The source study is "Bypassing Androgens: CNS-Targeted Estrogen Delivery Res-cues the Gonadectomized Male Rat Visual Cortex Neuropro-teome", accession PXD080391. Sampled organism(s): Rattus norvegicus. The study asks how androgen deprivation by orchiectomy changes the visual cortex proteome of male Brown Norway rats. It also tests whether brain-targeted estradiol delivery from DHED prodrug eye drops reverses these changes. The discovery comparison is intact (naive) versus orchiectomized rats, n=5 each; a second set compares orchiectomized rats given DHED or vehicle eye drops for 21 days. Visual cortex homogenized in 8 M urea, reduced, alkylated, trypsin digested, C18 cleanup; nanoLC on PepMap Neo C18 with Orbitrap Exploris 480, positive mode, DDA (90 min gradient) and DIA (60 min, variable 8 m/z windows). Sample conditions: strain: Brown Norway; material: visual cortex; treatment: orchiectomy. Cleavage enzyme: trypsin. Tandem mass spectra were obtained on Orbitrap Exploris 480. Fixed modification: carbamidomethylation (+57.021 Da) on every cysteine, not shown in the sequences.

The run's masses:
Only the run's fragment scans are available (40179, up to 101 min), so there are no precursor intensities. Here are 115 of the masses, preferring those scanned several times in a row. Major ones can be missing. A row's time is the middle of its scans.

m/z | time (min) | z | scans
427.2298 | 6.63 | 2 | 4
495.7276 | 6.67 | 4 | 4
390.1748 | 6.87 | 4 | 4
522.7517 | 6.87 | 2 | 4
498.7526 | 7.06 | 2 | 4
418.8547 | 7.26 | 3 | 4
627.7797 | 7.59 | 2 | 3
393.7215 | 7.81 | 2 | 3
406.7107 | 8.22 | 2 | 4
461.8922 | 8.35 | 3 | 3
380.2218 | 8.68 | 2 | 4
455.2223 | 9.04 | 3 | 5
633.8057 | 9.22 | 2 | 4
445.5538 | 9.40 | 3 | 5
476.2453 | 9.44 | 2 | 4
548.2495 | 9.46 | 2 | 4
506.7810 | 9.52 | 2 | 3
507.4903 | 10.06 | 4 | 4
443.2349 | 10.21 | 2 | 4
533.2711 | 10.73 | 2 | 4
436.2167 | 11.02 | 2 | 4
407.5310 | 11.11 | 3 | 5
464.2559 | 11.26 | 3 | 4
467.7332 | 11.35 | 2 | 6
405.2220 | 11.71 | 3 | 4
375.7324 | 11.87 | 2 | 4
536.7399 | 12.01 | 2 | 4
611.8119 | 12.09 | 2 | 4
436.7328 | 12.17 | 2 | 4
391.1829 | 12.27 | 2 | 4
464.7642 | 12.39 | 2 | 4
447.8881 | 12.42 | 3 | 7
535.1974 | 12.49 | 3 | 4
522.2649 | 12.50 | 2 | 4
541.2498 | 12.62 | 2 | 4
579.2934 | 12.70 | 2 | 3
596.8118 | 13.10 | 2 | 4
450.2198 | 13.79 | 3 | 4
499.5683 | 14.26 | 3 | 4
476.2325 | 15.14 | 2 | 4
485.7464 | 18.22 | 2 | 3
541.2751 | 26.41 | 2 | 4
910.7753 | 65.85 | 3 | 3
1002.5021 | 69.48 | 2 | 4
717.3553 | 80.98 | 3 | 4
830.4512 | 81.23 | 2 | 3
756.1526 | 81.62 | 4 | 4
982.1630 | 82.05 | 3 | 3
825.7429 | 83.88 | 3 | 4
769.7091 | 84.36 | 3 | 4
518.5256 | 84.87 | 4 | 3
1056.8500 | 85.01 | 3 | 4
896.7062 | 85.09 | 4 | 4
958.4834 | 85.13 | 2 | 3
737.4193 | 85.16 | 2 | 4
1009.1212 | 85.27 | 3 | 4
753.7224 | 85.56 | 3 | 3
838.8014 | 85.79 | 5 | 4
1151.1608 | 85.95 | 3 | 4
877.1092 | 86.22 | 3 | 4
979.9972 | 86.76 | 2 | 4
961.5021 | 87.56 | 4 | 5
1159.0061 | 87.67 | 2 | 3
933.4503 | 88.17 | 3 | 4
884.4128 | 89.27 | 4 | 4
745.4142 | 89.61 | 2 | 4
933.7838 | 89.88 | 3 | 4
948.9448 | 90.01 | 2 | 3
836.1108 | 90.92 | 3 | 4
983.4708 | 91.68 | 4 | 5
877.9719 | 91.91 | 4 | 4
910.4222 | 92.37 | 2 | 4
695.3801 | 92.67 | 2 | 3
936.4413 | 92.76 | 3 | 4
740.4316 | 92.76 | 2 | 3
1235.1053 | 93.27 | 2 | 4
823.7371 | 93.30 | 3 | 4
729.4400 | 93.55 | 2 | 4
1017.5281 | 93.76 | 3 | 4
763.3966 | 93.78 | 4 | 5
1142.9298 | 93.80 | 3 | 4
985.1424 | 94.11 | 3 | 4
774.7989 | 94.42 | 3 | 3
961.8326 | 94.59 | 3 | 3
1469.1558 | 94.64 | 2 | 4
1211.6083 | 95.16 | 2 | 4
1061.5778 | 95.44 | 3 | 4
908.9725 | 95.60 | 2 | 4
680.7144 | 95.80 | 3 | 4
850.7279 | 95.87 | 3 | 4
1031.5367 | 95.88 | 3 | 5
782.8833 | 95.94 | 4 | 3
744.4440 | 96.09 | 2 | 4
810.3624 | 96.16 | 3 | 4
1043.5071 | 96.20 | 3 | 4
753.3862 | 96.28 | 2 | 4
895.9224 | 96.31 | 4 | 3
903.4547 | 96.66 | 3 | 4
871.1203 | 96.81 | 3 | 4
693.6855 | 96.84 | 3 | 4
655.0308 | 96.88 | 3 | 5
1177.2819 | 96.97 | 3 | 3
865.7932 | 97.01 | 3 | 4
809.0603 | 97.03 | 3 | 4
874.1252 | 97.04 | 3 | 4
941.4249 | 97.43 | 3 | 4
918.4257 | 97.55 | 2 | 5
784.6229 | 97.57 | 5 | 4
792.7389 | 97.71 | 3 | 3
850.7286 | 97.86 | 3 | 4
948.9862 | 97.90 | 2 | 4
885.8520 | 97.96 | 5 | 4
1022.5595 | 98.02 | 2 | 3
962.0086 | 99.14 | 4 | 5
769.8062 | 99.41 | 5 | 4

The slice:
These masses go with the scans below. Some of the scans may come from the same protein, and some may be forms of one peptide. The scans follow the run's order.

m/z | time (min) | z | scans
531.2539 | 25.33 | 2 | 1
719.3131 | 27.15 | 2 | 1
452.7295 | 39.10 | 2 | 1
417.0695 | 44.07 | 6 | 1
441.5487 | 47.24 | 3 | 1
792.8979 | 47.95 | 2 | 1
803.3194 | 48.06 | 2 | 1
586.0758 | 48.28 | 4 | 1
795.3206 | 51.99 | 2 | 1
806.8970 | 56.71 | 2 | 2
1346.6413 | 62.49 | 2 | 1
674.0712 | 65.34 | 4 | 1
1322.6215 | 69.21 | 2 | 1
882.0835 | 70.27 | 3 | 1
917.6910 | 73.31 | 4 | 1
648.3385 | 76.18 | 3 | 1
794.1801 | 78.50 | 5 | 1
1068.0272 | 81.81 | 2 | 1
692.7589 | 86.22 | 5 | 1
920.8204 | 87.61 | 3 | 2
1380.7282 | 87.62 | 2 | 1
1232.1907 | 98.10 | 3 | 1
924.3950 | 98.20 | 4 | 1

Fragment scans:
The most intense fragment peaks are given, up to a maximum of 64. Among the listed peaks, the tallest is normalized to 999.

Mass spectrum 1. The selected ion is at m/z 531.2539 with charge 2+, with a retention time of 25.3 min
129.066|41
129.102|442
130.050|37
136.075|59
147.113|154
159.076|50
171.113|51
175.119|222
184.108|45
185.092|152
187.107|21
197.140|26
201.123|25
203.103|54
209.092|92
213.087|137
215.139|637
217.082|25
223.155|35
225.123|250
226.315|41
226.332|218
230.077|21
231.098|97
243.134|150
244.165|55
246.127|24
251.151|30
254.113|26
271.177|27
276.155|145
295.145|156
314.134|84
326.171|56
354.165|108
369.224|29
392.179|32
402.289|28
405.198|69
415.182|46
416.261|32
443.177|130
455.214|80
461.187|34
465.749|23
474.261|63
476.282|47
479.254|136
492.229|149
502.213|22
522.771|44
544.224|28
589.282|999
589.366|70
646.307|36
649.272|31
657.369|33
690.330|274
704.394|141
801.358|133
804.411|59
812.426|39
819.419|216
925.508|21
Sequences that fit:
1. ELETPSEEK | 99%
From: a variant or close relative of Brevican core protein (Bcan, P55068)
Assigned peaks:
- 147.113: y1
- 276.155: y2
- 405.198: y3
- 492.229: y4
- 589.282: y5
- 295.145: y5^2+
- 690.330: y6
- 243.134: b2
- 129.102: y1-18
- 801.358: y7-18
- 225.123: b2-18
- 354.165: b3-18
- 455.214: b4-18
- 215.139: a2
- 185.092: internal-PS
- 203.103: internal-ET-28
- 213.087: internal-ET-18
- 217.082: internal-SE
- 231.098: internal-ET
- 314.134: internal-PSE
- 415.182: internal-ETPS
- 443.177: internal-PSEE
Probable second peptide in the scan: NKDDLTLSR (2+), giving y1 175.119, y4 476.282, y5 589.366, y6 704.394, y7 819.419

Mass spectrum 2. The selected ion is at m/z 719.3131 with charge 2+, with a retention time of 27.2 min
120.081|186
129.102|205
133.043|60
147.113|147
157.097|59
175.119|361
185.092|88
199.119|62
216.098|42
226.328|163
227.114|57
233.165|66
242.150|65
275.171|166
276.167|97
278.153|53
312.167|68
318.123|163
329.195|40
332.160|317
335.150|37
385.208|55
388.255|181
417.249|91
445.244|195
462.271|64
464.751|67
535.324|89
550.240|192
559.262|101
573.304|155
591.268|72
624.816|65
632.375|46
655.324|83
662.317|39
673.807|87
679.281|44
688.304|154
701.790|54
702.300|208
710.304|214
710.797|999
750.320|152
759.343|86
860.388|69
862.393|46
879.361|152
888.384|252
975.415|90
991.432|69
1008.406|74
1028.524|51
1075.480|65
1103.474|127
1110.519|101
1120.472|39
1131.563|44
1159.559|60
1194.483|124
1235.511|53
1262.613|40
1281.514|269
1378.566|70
Sequences that fit:
1. RSWEEAESQCR | 99%
From: Brevican core protein (Bcan, P55068)
Assigned peaks:
- 175.119: y1
- 335.150: y2
- 550.240: y4
- 679.281: y5
- 750.320: y6
- 879.361: y7
- 1008.406: y8
- 1194.483: y9
- 1281.514: y10
- 559.262: b4
- 688.304: b5
- 759.343: b6
- 888.384: b7
- 975.415: b8
- 1103.474: b9
- 318.123: y2-17
- 227.114: b2-17
- 860.388: a7
- 1075.480: a9
- 710.304: p-18^2+
- 710.797: p-17^2+
- 216.098: internal-SQ
- 133.043: imm C(cam)

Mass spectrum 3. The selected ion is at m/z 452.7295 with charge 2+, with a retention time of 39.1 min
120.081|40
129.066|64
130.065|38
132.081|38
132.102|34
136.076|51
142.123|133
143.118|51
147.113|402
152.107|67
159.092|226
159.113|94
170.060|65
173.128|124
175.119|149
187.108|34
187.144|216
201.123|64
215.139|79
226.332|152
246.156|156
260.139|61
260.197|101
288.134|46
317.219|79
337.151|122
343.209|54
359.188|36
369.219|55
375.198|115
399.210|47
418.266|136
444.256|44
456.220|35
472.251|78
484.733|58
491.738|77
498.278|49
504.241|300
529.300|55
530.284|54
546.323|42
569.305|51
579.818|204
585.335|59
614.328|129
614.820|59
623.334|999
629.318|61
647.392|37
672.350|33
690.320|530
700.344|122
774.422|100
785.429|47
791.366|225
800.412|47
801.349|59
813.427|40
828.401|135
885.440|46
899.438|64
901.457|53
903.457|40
Sequences that fit:
1. LTWEEAR | 99%
From: Brevican core protein (Bcan, P55068)
Assigned peaks:
- 175.119: y1
- 246.156: y2
- 375.198: y3
- 504.241: y4
- 690.320: y5
- 791.366: y6
- 215.139: b2
- 337.151: y5-17^2+
- 187.144: a2
- 159.092: imm W
Probable second peptide in the scan: ISVREPMQTGIK (3+), giving y1 147.113, b2 201.123, y2 260.197, y3 317.219, y4 418.266, y5 546.323, b5 585.335, y7 774.422, b7 813.427, y8 903.457

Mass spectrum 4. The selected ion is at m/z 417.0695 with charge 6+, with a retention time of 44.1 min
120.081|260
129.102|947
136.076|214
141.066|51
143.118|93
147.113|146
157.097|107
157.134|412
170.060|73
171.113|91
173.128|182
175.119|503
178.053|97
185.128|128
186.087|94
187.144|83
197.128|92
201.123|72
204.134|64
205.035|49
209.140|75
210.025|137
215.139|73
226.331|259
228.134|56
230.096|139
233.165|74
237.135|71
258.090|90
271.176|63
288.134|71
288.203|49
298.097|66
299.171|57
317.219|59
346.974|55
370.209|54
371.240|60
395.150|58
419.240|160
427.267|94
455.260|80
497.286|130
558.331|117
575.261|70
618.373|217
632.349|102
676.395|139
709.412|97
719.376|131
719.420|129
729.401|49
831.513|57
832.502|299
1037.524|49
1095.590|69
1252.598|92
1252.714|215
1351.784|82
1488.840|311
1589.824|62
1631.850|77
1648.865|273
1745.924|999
Sequences that fit:
1. GVLGGALAIPCHVHHLRPPPSRR | 90%
From: Brevican core protein (Bcan, P55068)
Assigned peaks:
- 175.119: y1
- 709.412: y6
- 558.331: y9^2+
- 1252.714: y10
- 1351.784: y11
- 676.395: y11^2+
- 1488.840: y12
- 1648.865: y13
- 1745.924: y14
- 157.097: b2
- 455.260: b6
- 1631.850: y13-17
- 831.513: b10-18
- 129.102: a2
- 427.267: a6
- 143.118: internal-LG-28
- 157.134: internal-AL-28
- 171.113: internal-LG
- 185.128: internal-AL
- 186.087: internal-GGA
- 209.140: internal-HV-28
- 228.134: internal-LGG
- 230.096: internal-PC-28
- 237.135: internal-HV
- 258.090: internal-PC
- 298.097: internal-CH
- 299.171: internal-LGGA
- 395.150: internal-PCH

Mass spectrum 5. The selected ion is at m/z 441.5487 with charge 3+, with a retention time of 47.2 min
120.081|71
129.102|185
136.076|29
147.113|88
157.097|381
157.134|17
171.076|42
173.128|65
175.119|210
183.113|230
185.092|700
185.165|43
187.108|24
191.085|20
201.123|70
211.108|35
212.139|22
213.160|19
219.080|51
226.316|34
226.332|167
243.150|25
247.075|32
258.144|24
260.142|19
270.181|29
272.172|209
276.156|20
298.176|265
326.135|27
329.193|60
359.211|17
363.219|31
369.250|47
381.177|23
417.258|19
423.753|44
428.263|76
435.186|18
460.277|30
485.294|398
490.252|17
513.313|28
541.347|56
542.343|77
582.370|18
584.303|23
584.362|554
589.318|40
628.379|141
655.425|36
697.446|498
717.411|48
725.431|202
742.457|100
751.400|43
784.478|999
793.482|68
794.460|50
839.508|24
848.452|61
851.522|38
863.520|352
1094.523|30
Sequences that fit:
1. EVDMMKEALEK | 90%
From: N(G),N(G)-dimethylarginine dimethylaminohydrolase 1 (Ddah1, O08557)
Assigned peaks:
- 147.113: y1
- 276.156: y2
- 460.277: y4
- 589.318: y5
- 717.411: y6
- 359.211: y6^2+
- 848.452: y7
- 490.252: y8^2+
- 1094.523: y9
- 129.102: y1-18
- 258.144: y2-18
- 211.108: b2-18
- 326.135: b3-18
- 201.123: a2

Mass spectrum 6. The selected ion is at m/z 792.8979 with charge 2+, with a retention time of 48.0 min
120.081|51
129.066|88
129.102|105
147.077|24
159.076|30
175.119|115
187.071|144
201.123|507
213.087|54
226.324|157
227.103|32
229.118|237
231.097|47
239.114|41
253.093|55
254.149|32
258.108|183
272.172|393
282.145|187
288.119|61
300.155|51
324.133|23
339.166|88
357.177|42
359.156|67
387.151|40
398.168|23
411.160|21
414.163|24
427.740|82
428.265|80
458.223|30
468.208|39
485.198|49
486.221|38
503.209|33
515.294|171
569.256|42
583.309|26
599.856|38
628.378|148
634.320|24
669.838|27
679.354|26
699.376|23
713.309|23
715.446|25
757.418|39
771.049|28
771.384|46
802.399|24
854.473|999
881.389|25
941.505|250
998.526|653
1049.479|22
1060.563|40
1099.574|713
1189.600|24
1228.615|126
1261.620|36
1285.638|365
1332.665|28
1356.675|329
Sequences that fit:
1. EVAGETGSPELSGVPR | 99%
From: a variant or close relative of Brevican core protein (Bcan, P55068)
Assigned peaks:
- 175.119: y1
- 272.172: y2
- 428.265: y4
- 515.294: y5
- 628.378: y6
- 757.418: y7
- 854.473: y8
- 427.740: y8^2+
- 941.505: y9
- 998.526: y10
- 1099.574: y11
- 1228.615: y12
- 1285.638: y13
- 1356.675: y14
- 229.118: b2
- 300.155: b3
- 357.177: b4
- 486.221: b5
- 634.320: y13-18^2+
- 669.838: y14-18^2+
- 282.145: b3-18
- 339.166: b4-18
- 468.208: b5-18
- 569.256: b6-18
- 713.309: b8-18
- 201.123: a2
- 458.223: a5
- 129.066: internal-AG
- 159.076: internal-TG
- 187.071: internal-GE
- 213.087: internal-ET-18
- 227.103: internal-PE
- 231.097: internal-ET
- 254.149: internal-GVP
- 258.108: internal-AGE
- 288.119: internal-GET
- 359.156: internal-AGET
- 583.309: internal-PELSGV
Probable second peptide in the scan: LGLM(+15.99)RDDTMHETEDVKEAIR (3+), giving y6 715.446, b9 1049.479, y9 1060.563, y10 1189.600

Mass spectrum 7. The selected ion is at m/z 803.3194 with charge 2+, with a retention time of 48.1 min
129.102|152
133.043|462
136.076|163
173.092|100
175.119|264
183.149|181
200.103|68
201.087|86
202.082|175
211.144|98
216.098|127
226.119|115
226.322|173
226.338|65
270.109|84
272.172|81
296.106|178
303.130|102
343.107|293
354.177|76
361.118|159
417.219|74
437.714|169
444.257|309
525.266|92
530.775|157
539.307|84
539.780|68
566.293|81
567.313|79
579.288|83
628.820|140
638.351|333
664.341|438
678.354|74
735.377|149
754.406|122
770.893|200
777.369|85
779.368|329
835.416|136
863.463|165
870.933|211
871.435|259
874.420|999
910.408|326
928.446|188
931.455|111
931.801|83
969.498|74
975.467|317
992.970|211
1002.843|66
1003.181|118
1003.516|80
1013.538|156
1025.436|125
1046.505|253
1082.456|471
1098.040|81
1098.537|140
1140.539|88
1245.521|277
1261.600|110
Sequences that fit:
1. EACYGDMDGYP(+15.99)GVR | 99%
From: Brevican core protein (Bcan, P55068)
Assigned peaks:
- 175.119: y1
- 444.257: y4
- 664.341: y6
- 779.368: y7
- 910.408: y8
- 1025.436: y9
- 1082.456: y10
- 1245.521: y11
- 201.087: b2
- 361.118: b3
- 343.107: b3-18
- 173.092: a2
- 133.043: imm C(cam)
- 136.076: imm Y
Probable second peptide in the scan: LPSPTAAPQQSASQATPMTQGQGR (3+), giving b2 211.144, y4 417.219, b6 567.313, b7 638.351, y7 777.369, b9 863.463, y8 874.420, y9 975.467, y10 1046.505, y12 1261.600

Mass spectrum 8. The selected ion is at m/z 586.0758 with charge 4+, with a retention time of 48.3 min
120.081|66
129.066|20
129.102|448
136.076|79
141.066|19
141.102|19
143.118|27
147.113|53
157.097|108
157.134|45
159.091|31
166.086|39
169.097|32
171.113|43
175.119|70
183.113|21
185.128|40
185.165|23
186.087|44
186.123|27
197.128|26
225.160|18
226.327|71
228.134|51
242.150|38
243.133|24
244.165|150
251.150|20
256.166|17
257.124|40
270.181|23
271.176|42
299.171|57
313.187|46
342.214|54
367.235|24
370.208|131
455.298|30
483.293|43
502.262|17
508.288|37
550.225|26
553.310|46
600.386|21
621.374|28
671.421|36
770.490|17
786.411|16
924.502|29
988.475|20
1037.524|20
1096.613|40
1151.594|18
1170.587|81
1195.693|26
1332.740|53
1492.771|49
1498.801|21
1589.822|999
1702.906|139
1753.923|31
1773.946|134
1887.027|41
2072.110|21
Compared with scan 4, the neutral mass is about 156.10 Da lighter. The peaks in common include that scan's b2 and y1. Moved by the same mass: scan 4's y6 to 553.310 (y5 here), y10 to 1096.613 (y9 here), y12 to 1332.740 (y11 here), y13 to 1492.771 (y12 here), y14 to 1589.822 (y13 here).
Sequences that fit:
1. GVLGGALAIPCHVHHLRPPPSR | 99%
From: Brevican core protein (Bcan, P55068)
Assigned peaks:
- 175.119: y1
- 553.310: y5
- 1096.613: y9
- 1332.740: y11
- 1492.771: y12
- 1589.822: y13
- 1702.906: y14
- 1773.946: y15
- 1887.027: y16
- 2072.110: y19
- 157.097: b2
- 270.181: b3
- 786.411: y13-18^2+
- 621.374: b8-18
- 129.102: a2
- 129.066: internal-GA
- 143.118: internal-LG-28
- 157.134: internal-AL-28
- 171.113: internal-LG
- 185.128: internal-AL
- 186.087: internal-GGA
- 228.134: internal-LGG
- 242.150: internal-GAL
- 251.150: internal-HL
- 256.166: internal-ALA
- 299.171: internal-LGGA
- 313.187: internal-GALA

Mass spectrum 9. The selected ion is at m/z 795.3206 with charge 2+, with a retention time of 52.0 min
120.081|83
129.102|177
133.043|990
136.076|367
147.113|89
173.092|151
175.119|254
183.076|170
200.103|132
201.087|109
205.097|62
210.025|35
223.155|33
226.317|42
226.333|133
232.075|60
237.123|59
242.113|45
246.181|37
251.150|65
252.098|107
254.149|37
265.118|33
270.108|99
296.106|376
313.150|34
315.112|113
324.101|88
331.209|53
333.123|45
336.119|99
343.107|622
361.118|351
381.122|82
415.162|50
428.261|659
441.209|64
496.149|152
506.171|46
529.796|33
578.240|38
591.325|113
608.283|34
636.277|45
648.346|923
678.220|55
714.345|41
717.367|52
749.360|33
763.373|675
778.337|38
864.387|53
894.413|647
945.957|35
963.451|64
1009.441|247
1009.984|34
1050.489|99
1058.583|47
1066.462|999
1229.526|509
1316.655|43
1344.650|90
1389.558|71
Against scan 7, this peptide measures about 16.00 Da lighter. Shared peaks include scan 7's b2, b3 and y1. Shifted by that mass: that scan's y4 to 428.261, y6 to 648.346, y7 to 763.373, y8 to 894.413, y9 to 1009.441.
Sequences that fit:
1. EACYGDMDGYPGVR | 99%
From: Brevican core protein (Bcan, P55068)
Assigned peaks:
- 175.119: y1
- 331.209: y3
- 428.261: y4
- 591.325: y5
- 648.346: y6
- 763.373: y7
- 894.413: y8
- 1009.441: y9
- 1066.462: y10
- 1229.526: y11
- 1389.558: y12
- 201.087: b2
- 361.118: b3
- 183.076: b2-18
- 343.107: b3-18
- 506.171: b4-18
- 678.220: b6-18
- 173.092: a2
- 333.123: a3
- 232.075: internal-AC
- 254.149: internal-PGV
- 296.106: internal-CY-28
- 324.101: internal-CY
- 336.119: internal-YGD
- 381.122: internal-CYG
- 496.149: internal-CYGD
- 133.043: imm C(cam)
- 136.076: imm Y

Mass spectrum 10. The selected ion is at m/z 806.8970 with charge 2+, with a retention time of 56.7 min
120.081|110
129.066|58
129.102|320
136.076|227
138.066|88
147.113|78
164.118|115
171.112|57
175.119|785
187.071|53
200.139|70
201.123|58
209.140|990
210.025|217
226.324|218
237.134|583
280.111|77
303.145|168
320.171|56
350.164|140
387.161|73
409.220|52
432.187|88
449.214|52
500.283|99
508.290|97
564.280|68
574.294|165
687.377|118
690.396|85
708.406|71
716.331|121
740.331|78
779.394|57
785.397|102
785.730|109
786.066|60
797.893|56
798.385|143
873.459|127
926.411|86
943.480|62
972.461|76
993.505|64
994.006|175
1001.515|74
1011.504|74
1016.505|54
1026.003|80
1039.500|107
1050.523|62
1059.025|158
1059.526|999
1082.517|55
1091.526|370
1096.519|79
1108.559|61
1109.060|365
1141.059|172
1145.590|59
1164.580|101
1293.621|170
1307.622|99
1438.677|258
Sequences that fit:
1. YREYQWIGLNDR | 99%
From: Brevican core protein (Bcan, P55068)
Assigned peaks:
- 175.119: y1
- 574.294: y5
- 687.377: y6
- 873.459: y7
- 1001.515: y8
- 1164.580: y9
- 1293.621: y10
- 320.171: b2
- 449.214: b3
- 740.331: b5
- 926.411: b6
- 1039.500: b7
- 1096.519: b8
- 1438.677: b11
- 387.161: y3-17
- 303.145: b2-17
- 432.187: b3-17
- 1011.504: a7
- 797.893: p-18^2+
- 798.385: p-17^2+
- 136.076: imm Y

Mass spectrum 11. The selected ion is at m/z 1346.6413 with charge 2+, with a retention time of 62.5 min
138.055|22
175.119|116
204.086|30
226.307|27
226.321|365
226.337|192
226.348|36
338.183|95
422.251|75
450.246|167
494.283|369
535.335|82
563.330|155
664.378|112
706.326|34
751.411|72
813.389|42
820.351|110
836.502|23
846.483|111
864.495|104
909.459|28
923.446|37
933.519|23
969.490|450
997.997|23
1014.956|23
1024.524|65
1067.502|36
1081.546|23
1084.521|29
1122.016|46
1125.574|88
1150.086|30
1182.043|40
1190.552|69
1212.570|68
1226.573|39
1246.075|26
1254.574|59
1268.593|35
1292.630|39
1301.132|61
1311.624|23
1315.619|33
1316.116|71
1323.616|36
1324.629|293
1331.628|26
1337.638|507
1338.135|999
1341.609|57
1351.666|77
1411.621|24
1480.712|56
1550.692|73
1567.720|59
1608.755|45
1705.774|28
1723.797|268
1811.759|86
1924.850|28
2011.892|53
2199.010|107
Sequences that fit:
1. ALGAHLTSICTPEEQDFVNDRYR | 99%
From: Brevican core protein (Bcan, P55068)
Assigned peaks:
- 175.119: y1
- 338.183: y2
- 494.283: y3
- 969.490: y7
- 1084.521: y8
- 1212.570: y9
- 1341.609: y10
- 1567.720: y12
- 1014.956: y16^2+
- 1122.016: y18^2+
- 1190.552: y19^2+
- 1254.574: y21^2+
- 450.246: b5
- 563.330: b6
- 664.378: b7
- 751.411: b8
- 864.495: b9
- 1024.524: b10
- 1125.574: b11
- 1351.666: b13
- 1480.712: b14
- 1608.755: b15
- 1723.797: b16
- 2199.010: b20
- 706.326: y5-17
- 1067.502: y8-17
- 1323.616: y10-18
- 1550.692: y12-17
- 1811.759: y14-17
- 1924.850: y15-17
- 2011.892: y16-17
- 1182.043: y19-17^2+
- 1246.075: y21-17^2+
- 846.483: b9-18
- 1705.774: b16-18
- 422.251: a5
- 535.335: a6
- 836.502: a9
- 1337.638: p-18^2+
- 1338.135: p-17^2+

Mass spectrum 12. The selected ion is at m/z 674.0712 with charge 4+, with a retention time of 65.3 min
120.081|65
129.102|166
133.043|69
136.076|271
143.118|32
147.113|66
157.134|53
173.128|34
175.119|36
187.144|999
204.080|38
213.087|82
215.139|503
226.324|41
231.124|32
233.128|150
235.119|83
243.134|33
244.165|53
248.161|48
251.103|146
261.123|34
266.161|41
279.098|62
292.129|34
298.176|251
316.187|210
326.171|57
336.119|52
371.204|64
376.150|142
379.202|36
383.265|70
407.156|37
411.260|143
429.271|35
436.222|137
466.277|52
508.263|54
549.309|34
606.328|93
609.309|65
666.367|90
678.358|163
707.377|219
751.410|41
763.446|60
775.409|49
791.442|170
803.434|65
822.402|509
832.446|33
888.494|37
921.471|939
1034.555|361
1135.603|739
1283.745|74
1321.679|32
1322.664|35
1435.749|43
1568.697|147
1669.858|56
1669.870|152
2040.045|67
Sequences that fit: none found

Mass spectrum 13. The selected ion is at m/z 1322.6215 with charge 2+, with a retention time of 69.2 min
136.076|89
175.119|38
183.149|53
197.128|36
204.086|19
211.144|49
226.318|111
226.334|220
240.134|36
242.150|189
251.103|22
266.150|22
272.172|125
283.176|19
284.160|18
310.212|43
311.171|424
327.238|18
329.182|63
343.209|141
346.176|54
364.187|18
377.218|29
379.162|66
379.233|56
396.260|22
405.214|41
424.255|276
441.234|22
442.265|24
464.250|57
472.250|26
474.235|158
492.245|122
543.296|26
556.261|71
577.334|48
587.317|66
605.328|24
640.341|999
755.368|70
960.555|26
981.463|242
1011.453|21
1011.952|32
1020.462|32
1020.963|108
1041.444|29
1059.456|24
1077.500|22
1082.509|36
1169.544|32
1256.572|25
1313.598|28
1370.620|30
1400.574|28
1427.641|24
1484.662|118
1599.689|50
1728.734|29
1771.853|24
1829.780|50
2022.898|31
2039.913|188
Sequences that fit:
1. GAIYSIPITEDGGGGSSTPEDPAEAPR | 99%
From: Brevican core protein (Bcan, P55068)
Assigned peaks:
- 175.119: y1
- 272.172: y2
- 343.209: y3
- 472.250: y4
- 640.341: y6
- 755.368: y7
- 981.463: y9
- 1082.509: y10
- 1169.544: y11
- 1256.572: y12
- 1313.598: y13
- 1370.620: y14
- 1427.641: y15
- 1484.662: y16
- 1599.689: y17
- 1728.734: y18
- 1829.780: y19
- 2039.913: y21
- 1020.462: y21^2+
- 242.150: b3
- 405.214: b4
- 492.245: b5
- 605.328: b6
- 2022.898: y21-17
- 1011.453: y21-18^2+
- 1011.952: y21-17^2+
- 474.235: b5-18
- 587.317: b6-18
- 377.218: a4
- 464.250: a5
- 577.334: a6
- 183.149: internal-IP-28
- 211.144: internal-IP
- 251.103: internal-YS
- 346.176: internal-IYS-18
- 364.187: internal-IYS
- 441.234: internal-PITE
- 556.261: internal-PITED
- 136.076: imm Y

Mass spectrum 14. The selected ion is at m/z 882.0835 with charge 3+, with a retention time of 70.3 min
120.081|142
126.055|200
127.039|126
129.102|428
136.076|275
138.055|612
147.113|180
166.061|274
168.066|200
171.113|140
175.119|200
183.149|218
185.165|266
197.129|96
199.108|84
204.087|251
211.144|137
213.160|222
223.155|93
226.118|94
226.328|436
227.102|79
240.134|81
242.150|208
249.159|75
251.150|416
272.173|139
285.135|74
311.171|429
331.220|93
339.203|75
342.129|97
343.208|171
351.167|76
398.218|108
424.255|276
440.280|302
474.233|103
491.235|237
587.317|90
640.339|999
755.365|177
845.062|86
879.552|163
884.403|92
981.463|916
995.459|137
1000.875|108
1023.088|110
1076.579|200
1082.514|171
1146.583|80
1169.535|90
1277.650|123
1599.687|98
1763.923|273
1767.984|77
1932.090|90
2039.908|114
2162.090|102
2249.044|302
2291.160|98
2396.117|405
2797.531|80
Same neutral mass as scan 13, in a different charge state. Shared peaks include scan 13's y3, y6, y7, y9, y10, y11, y17 and y21.
Sequences that fit:
1. GAIYSIPITEDGGGGSSTPEDPAEAPR | 90%
From: Brevican core protein (Bcan, P55068)
Assigned peaks:
- 175.119: y1
- 272.173: y2
- 343.208: y3
- 640.339: y6
- 755.365: y7
- 884.403: y8
- 981.463: y9
- 491.235: y9^2+
- 1082.514: y10
- 1169.535: y11
- 1599.687: y17
- 2039.908: y21
- 242.150: b3
- 474.233: b5-18
- 587.317: b6-18
- 342.129: internal-PED
- 136.076: imm Y

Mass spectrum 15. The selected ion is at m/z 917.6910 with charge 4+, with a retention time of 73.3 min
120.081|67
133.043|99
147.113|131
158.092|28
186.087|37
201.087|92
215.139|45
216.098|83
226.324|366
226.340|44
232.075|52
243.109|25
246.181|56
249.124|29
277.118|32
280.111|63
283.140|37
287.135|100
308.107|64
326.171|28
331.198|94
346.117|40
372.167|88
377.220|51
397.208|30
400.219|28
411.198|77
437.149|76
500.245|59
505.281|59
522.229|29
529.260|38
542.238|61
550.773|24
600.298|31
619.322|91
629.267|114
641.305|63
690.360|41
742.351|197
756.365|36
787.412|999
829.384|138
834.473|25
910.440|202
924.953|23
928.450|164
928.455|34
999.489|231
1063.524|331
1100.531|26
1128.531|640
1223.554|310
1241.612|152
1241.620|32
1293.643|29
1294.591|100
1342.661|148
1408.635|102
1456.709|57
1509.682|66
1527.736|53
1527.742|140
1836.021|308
Sequences that fit:
1. IMQQMSDHRYDKLTVPDDMAANCIYLNIPSK | 60%
From: N(G),N(G)-dimethylarginine dimethylaminohydrolase 1 (Ddah1, O08557), if the peptide is right
Assigned peaks:
- 147.113: y1
- 331.198: y3
- 834.473: y7
- 1408.635: b24-18^2+
- 133.043: imm C(cam)
Probable second peptide in the scan: AYHEQLSVAEITNACFEPANQMVK (3+), giving y2 246.181, b3 372.167, y3 377.220, y4 505.281, y5 619.322, b5 629.267, y6 690.360, b6 742.351, y7 787.412, b7 829.384, b8 928.455, b9 999.489, y9 1063.524, b10 1128.531, y10 1223.554, b11 1241.620, y11 1294.591, b12 1342.661, b13 1456.709, y13 1509.682, b14 1527.742

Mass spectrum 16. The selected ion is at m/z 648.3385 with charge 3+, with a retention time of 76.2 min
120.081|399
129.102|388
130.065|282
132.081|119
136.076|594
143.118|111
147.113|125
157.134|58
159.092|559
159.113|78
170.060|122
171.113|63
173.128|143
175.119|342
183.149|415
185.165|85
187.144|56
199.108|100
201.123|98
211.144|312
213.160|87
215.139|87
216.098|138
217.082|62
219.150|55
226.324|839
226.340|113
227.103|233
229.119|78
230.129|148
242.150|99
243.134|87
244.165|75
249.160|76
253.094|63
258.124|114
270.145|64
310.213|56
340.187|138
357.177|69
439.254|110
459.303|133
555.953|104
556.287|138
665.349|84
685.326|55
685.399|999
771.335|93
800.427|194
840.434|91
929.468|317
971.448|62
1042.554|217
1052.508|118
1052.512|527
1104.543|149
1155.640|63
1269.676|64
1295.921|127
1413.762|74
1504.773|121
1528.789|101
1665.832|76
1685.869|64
Sequences that fit:
1. WASSLENLLEDPEGVKR | 90%
From: Regulator of G-protein signaling 10 (Rgs10, P49806)
Assigned peaks:
- 175.119: y1
- 459.303: y4
- 685.399: y6
- 800.427: y7
- 929.468: y8
- 1042.554: y9
- 1155.640: y10
- 1269.676: y11
- 1685.869: y15
- 258.124: b2
- 771.335: b7-17
- 230.129: a2
- 357.177: internal-LEN
- 159.092: imm W

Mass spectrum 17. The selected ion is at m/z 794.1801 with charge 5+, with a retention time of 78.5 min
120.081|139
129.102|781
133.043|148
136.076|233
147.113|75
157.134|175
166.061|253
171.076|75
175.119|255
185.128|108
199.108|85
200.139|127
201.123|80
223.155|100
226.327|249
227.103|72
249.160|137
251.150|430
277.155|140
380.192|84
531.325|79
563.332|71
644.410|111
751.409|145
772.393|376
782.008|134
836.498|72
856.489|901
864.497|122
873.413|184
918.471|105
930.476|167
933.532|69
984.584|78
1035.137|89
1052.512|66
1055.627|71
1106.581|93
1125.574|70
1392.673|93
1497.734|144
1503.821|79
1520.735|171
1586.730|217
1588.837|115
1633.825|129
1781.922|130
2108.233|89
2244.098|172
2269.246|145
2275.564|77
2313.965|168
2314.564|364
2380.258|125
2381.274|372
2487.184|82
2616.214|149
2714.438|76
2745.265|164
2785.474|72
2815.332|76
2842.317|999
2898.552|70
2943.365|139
Against scan 11, this peptide measures about 1274.60 Da heavier. Shared peaks include scan 11's b6, b8, b9, b11 and y1. Shifted by that mass: that scan's y7 to 2244.098 (y17 here), y9 to 2487.184 (y19 here), y10 to 2616.214 (y20 here), y12 to 2842.317 (y22 here).
Sequences that fit:
1. ALGAHLTSICTPEEQDFVNDRYREYQWIGLNDR | 90%
From: Brevican core protein (Bcan, P55068)
Assigned peaks:
- 175.119: y1
- 2244.098: y17
- 2487.184: y19
- 2616.214: y20
- 2745.265: y21
- 2842.317: y22
- 2943.365: y23
- 1035.137: y24^3+
- 185.128: b2
- 563.332: b6
- 751.409: b8
- 864.497: b9
- 1125.574: b11
- 157.134: a2
- 836.498: a9
- 120.081: imm F
- 133.043: imm C(cam)
- 136.076: imm Y
Probable second peptide in the scan: IHEEEVRELQEQLAQQQVHVEM(+15.99)DVAKPDLTAALR (5+), giving b2 251.150, b3 380.192, y5 531.325, y6 644.410, y8 856.489, y9 984.584, y10 1055.627, b11 1392.673, b12 1520.735, b13 1633.825, y16 1781.922, b23 2815.332

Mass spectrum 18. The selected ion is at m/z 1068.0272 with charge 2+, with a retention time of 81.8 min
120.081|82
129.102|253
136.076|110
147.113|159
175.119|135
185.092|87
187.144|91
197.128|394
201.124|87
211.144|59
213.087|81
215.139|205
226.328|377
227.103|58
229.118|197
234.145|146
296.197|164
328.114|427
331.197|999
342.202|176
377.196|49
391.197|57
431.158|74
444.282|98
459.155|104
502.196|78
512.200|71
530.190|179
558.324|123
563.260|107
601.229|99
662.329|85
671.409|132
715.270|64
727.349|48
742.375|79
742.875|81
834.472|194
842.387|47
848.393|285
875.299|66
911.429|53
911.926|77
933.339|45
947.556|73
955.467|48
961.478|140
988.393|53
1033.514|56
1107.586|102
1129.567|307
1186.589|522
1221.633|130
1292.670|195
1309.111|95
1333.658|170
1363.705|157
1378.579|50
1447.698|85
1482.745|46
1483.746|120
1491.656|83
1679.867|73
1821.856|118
Sequences that fit:
1. LTVPDDMAANCIYLNIPSK | 99%
From: N(G),N(G)-dimethylarginine dimethylaminohydrolase 1 (Ddah1, O08557)
Assigned peaks:
- 147.113: y1
- 234.145: y2
- 331.197: y3
- 444.282: y4
- 558.324: y5
- 671.409: y6
- 834.472: y7
- 947.556: y8
- 1107.586: y9
- 1221.633: y10
- 1292.670: y11
- 1363.705: y12
- 1821.856: y16
- 911.429: y16^2+
- 215.139: b2
- 129.102: y1-18
- 197.128: b2-18
- 296.197: b3-18
- 187.144: a2
- 328.114: internal-PDD
- 391.197: internal-YLN
- 459.155: internal-PDDM
- 530.190: internal-PDDMA
- 601.229: internal-PDDMAA
- 136.076: imm Y
- 911.926: y16^2+ M+1

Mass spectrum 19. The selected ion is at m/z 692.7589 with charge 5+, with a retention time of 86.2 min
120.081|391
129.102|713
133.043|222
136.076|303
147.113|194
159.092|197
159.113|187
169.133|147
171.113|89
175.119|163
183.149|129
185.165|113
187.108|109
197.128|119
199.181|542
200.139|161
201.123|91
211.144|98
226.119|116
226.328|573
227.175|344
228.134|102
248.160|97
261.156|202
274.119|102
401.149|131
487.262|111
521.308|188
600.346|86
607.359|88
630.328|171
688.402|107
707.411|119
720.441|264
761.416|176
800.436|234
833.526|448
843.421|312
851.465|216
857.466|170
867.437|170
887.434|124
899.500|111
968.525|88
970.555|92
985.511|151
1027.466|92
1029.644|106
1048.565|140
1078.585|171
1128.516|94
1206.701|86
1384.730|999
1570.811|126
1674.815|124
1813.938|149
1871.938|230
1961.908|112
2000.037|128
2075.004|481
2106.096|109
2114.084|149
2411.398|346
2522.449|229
Sequences that fit:
1. LKDHLLIPVSNSEMEKVDGLLTCCSVFINK | 90%
From: N(G),N(G)-dimethylarginine dimethylaminohydrolase 1 (Ddah1, O08557)
Assigned peaks:
- 147.113: y1
- 261.156: y2
- 521.308: y4
- 707.411: y6
- 867.437: y7
- 1027.466: y8
- 1128.516: y9
- 607.359: b5
- 720.441: b6
- 833.526: b7
- 1029.644: b9
- 2106.096: b19
- 129.102: y1-18
- 120.081: imm F
- 133.043: imm C(cam)

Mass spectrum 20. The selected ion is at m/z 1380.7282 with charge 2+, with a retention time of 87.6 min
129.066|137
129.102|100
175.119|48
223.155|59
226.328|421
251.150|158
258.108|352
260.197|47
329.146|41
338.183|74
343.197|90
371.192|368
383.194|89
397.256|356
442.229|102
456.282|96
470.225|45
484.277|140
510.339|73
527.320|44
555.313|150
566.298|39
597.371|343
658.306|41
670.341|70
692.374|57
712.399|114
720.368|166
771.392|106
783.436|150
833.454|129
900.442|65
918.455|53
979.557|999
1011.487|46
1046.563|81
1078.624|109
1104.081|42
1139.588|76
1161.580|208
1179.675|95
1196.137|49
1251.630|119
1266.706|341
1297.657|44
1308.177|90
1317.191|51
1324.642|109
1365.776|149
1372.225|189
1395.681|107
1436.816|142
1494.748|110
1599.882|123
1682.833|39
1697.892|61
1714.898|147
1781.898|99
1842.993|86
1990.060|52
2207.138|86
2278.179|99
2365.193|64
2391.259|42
Sequences that fit:
1. GAEILADTFKDYAVSTVPVADSLHLK | 99%
From: N(G),N(G)-dimethylarginine dimethylaminohydrolase 1 (Ddah1, O08557)
Assigned peaks:
- 260.197: y2
- 397.256: y3
- 510.339: y4
- 597.371: y5
- 712.399: y6
- 783.436: y7
- 979.557: y9
- 1078.624: y10
- 1179.675: y11
- 1266.706: y12
- 1365.776: y13
- 1436.816: y14
- 1599.882: y15
- 1714.898: y16
- 1842.993: y17
- 1990.060: y18
- 129.066: b2
- 258.108: b3
- 371.192: b4
- 484.277: b5
- 555.313: b6
- 670.341: b7
- 771.392: b8
- 918.455: b9
- 1161.580: b11
- 1324.642: b12
- 1395.681: b13
- 1494.748: b14
- 1682.833: b16
- 1781.898: b17
- 129.102: y1-18
- 1308.177: y24-17^2+
- 900.442: b9-18
- 343.197: a4
- 456.282: a5
- 527.320: a6
- 1372.225: p-17^2+
- 223.155: internal-LH-28
- 251.150: internal-LH
- 338.183: internal-SLH
- 383.194: internal-PVAD
- 470.225: internal-PVADS

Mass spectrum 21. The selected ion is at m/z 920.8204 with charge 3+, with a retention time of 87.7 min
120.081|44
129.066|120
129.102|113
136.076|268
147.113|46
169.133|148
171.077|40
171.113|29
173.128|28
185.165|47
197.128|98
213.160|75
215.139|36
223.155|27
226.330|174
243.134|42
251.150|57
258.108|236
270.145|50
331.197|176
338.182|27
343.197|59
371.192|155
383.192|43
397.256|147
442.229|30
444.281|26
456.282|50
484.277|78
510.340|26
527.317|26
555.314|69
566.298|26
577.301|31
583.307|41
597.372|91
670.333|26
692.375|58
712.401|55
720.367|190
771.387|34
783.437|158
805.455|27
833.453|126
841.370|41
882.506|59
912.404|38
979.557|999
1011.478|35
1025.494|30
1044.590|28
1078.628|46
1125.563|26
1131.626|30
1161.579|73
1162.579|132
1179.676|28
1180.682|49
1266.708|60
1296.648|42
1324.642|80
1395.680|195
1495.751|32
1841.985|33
Same neutral mass as scan 20, in a different charge state and at about the same time. Shared peaks include scan 20's y4, y5, y6, y7, y9, y10, y11 and y12.
Sequences that fit:
1. GAEILADTFKDYAVSTVPVADSLHLK | 99%
From: N(G),N(G)-dimethylarginine dimethylaminohydrolase 1 (Ddah1, O08557)
Assigned peaks:
- 147.113: y1
- 397.256: y3
- 510.340: y4
- 597.372: y5
- 712.401: y6
- 783.437: y7
- 882.506: y8
- 979.557: y9
- 1078.628: y10
- 1179.676: y11
- 1266.708: y12
- 129.066: b2
- 258.108: b3
- 371.192: b4
- 484.277: b5
- 555.314: b6
- 771.387: b8
- 1161.579: b11
- 1324.642: b12
- 1395.680: b13
- 129.102: y1-18
- 343.197: a4
- 456.282: a5
- 527.317: a6
- 1296.648: a12
- 169.133: internal-VP-28
- 171.113: internal-AV
- 197.128: internal-VP
- 215.139: internal-EI-28
- 223.155: internal-LH-28
- 243.134: internal-EI
- 251.150: internal-LH
- 338.182: internal-SLH
- 383.192: internal-PVAD
- 583.307: internal-PVADSL
- 120.081: imm F
- 136.076: imm Y

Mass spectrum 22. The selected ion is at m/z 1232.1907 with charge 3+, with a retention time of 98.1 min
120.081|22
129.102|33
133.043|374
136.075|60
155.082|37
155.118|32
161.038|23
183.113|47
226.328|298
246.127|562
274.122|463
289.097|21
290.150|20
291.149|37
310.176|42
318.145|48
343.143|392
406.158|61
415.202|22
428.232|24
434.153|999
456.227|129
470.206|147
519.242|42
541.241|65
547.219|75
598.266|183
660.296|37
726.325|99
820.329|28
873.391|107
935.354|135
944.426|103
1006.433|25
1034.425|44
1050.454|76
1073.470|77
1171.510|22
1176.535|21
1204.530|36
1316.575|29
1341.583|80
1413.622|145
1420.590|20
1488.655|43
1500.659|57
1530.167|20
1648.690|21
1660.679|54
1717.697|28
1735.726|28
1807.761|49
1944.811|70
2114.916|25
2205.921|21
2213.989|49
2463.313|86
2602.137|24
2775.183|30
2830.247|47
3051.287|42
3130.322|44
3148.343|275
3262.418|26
Sequences that fit:
1. CLCLPGYGGDLCDVGLHFCSPGWEAFQGACYK | 99%
From: a variant or close relative of Brevican core protein (Bcan, P55068)
Assigned peaks:
- 310.176: y2
- 470.206: y3
- 541.241: y4
- 598.266: y5
- 726.325: y6
- 873.391: y7
- 944.426: y8
- 1073.470: y9
- 1316.575: y11
- 1413.622: y12
- 1500.659: y13
- 1660.679: y14
- 1807.761: y15
- 1944.811: y16
- 2114.916: y18
- 2213.989: y19
- 2602.137: y22
- 3051.287: y27
- 3148.343: y28
- 274.122: b2
- 434.153: b3
- 129.102: y1-18
- 3130.322: y28-18
- 133.043: a1
- 246.127: a2
- 406.158: a3
- 155.082: internal-PG
- 289.097: internal-GAC
- 318.145: internal-PGY
- 120.081: imm F
- 136.075: imm Y

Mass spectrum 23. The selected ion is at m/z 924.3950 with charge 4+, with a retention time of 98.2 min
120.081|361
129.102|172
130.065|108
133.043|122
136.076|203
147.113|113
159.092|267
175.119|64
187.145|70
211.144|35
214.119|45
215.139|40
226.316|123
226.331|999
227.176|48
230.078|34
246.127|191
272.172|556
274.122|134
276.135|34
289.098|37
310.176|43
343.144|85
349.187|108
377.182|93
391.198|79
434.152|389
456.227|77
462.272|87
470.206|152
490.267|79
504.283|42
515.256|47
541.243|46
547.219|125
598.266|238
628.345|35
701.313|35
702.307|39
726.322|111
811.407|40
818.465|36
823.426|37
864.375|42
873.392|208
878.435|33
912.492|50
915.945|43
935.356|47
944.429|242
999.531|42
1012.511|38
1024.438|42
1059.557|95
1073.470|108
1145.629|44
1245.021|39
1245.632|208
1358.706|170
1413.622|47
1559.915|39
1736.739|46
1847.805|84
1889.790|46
Same neutral mass as scan 22, at another charge and at about the same time. Recurring here: that scan's y3, y4, y5, y6, y7, y8, y9 and y12.
Sequences that fit:
1. CLCLPGYGGDLCDVGLHFCSPGWEAFQGACYK | 90%
From: a variant or close relative of Brevican core protein (Bcan, P55068)
Assigned peaks:
- 147.113: y1
- 310.176: y2
- 470.206: y3
- 541.243: y4
- 598.266: y5
- 726.322: y6
- 873.392: y7
- 944.429: y8
- 1073.470: y9
- 1413.622: y12
- 1245.021: y21^2+
- 274.122: b2
- 434.152: b3
- 701.313: b6
- 864.375: b7
- 129.102: y1-18
- 133.043: a1
- 246.127: a2
- 211.144: internal-LP
- 230.078: internal-GGD
- 276.135: internal-FQ
- 289.098: internal-GAC
- 547.219: internal-PGYGGD
- 120.081: imm F
- 136.076: imm Y
- 159.092: imm W
Probable second peptide in the scan: VGGYILGEFGNLIAGDPR (2+), giving y1 175.119, b3 214.119, y2 272.172, b4 377.182, b5 490.267, y5 515.256, y6 628.345, y9 912.492, y10 1059.557, y13 1358.706

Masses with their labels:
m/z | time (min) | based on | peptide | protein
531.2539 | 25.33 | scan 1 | ELETPSEEK | a variant or close relative of Bcan
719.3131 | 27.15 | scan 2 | RSWEEAESQCR | Bcan
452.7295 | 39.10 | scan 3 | LTWEEAR | Bcan
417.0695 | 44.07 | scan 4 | GVLGGALAIPCHVHHLRPPPSRR | Bcan
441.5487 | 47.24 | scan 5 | EVDMMKEALEK | Ddah1
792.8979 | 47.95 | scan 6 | EVAGETGSPELSGVPR | a variant or close relative of Bcan
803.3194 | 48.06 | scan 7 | EACYGDMDGYP(+15.99)GVR | Bcan
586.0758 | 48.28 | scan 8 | GVLGGALAIPCHVHHLRPPPSR | Bcan
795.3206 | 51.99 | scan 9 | EACYGDMDGYPGVR | Bcan
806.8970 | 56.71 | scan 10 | YREYQWIGLNDR | Bcan
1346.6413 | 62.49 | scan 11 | ALGAHLTSICTPEEQDFVNDRYR | Bcan
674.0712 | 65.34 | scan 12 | unlabelled | -
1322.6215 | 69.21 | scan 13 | GAIYSIPITEDGGGGSSTPEDPAEAPR | Bcan
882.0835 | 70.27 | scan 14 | GAIYSIPITEDGGGGSSTPEDPAEAPR | Bcan
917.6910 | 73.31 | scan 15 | IMQQMSDHRYDKLTVPDDMAANCIYLNIPSK (uncertain) | Ddah1, if the peptide is right
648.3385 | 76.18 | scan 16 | WASSLENLLEDPEGVKR | Rgs10
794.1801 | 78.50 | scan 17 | ALGAHLTSICTPEEQDFVNDRYREYQWIGLNDR | Bcan
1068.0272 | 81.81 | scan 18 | LTVPDDMAANCIYLNIPSK | Ddah1
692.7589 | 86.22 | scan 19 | LKDHLLIPVSNSEMEKVDGLLTCCSVFINK | Ddah1
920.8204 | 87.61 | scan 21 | GAEILADTFKDYAVSTVPVADSLHLK | Ddah1
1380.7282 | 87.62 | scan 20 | GAEILADTFKDYAVSTVPVADSLHLK | Ddah1
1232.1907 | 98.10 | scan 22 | CLCLPGYGGDLCDVGLHFCSPGWEAFQGACYK | a variant or close relative of Bcan
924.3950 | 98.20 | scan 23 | CLCLPGYGGDLCDVGLHFCSPGWEAFQGACYK | a variant or close relative of Bcan

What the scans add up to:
- Scans 1, 2, 3, 4, 6, 7, 8, 9, 10, 11, 13, 14, 17, 22 and 23: 12 peptides of Brevican core protein (Bcan, P55068) or of its close relatives.
- Scans 5, 18, 19, 20 and 21: 4 peptides of N(G),N(G)-dimethylarginine dimethylaminohydrolase 1 (Ddah1, O08557). These scans cover residues 101-111, 150-175, 212-230 and 252-281 of its 285 residues. Scan 15 may belong here too.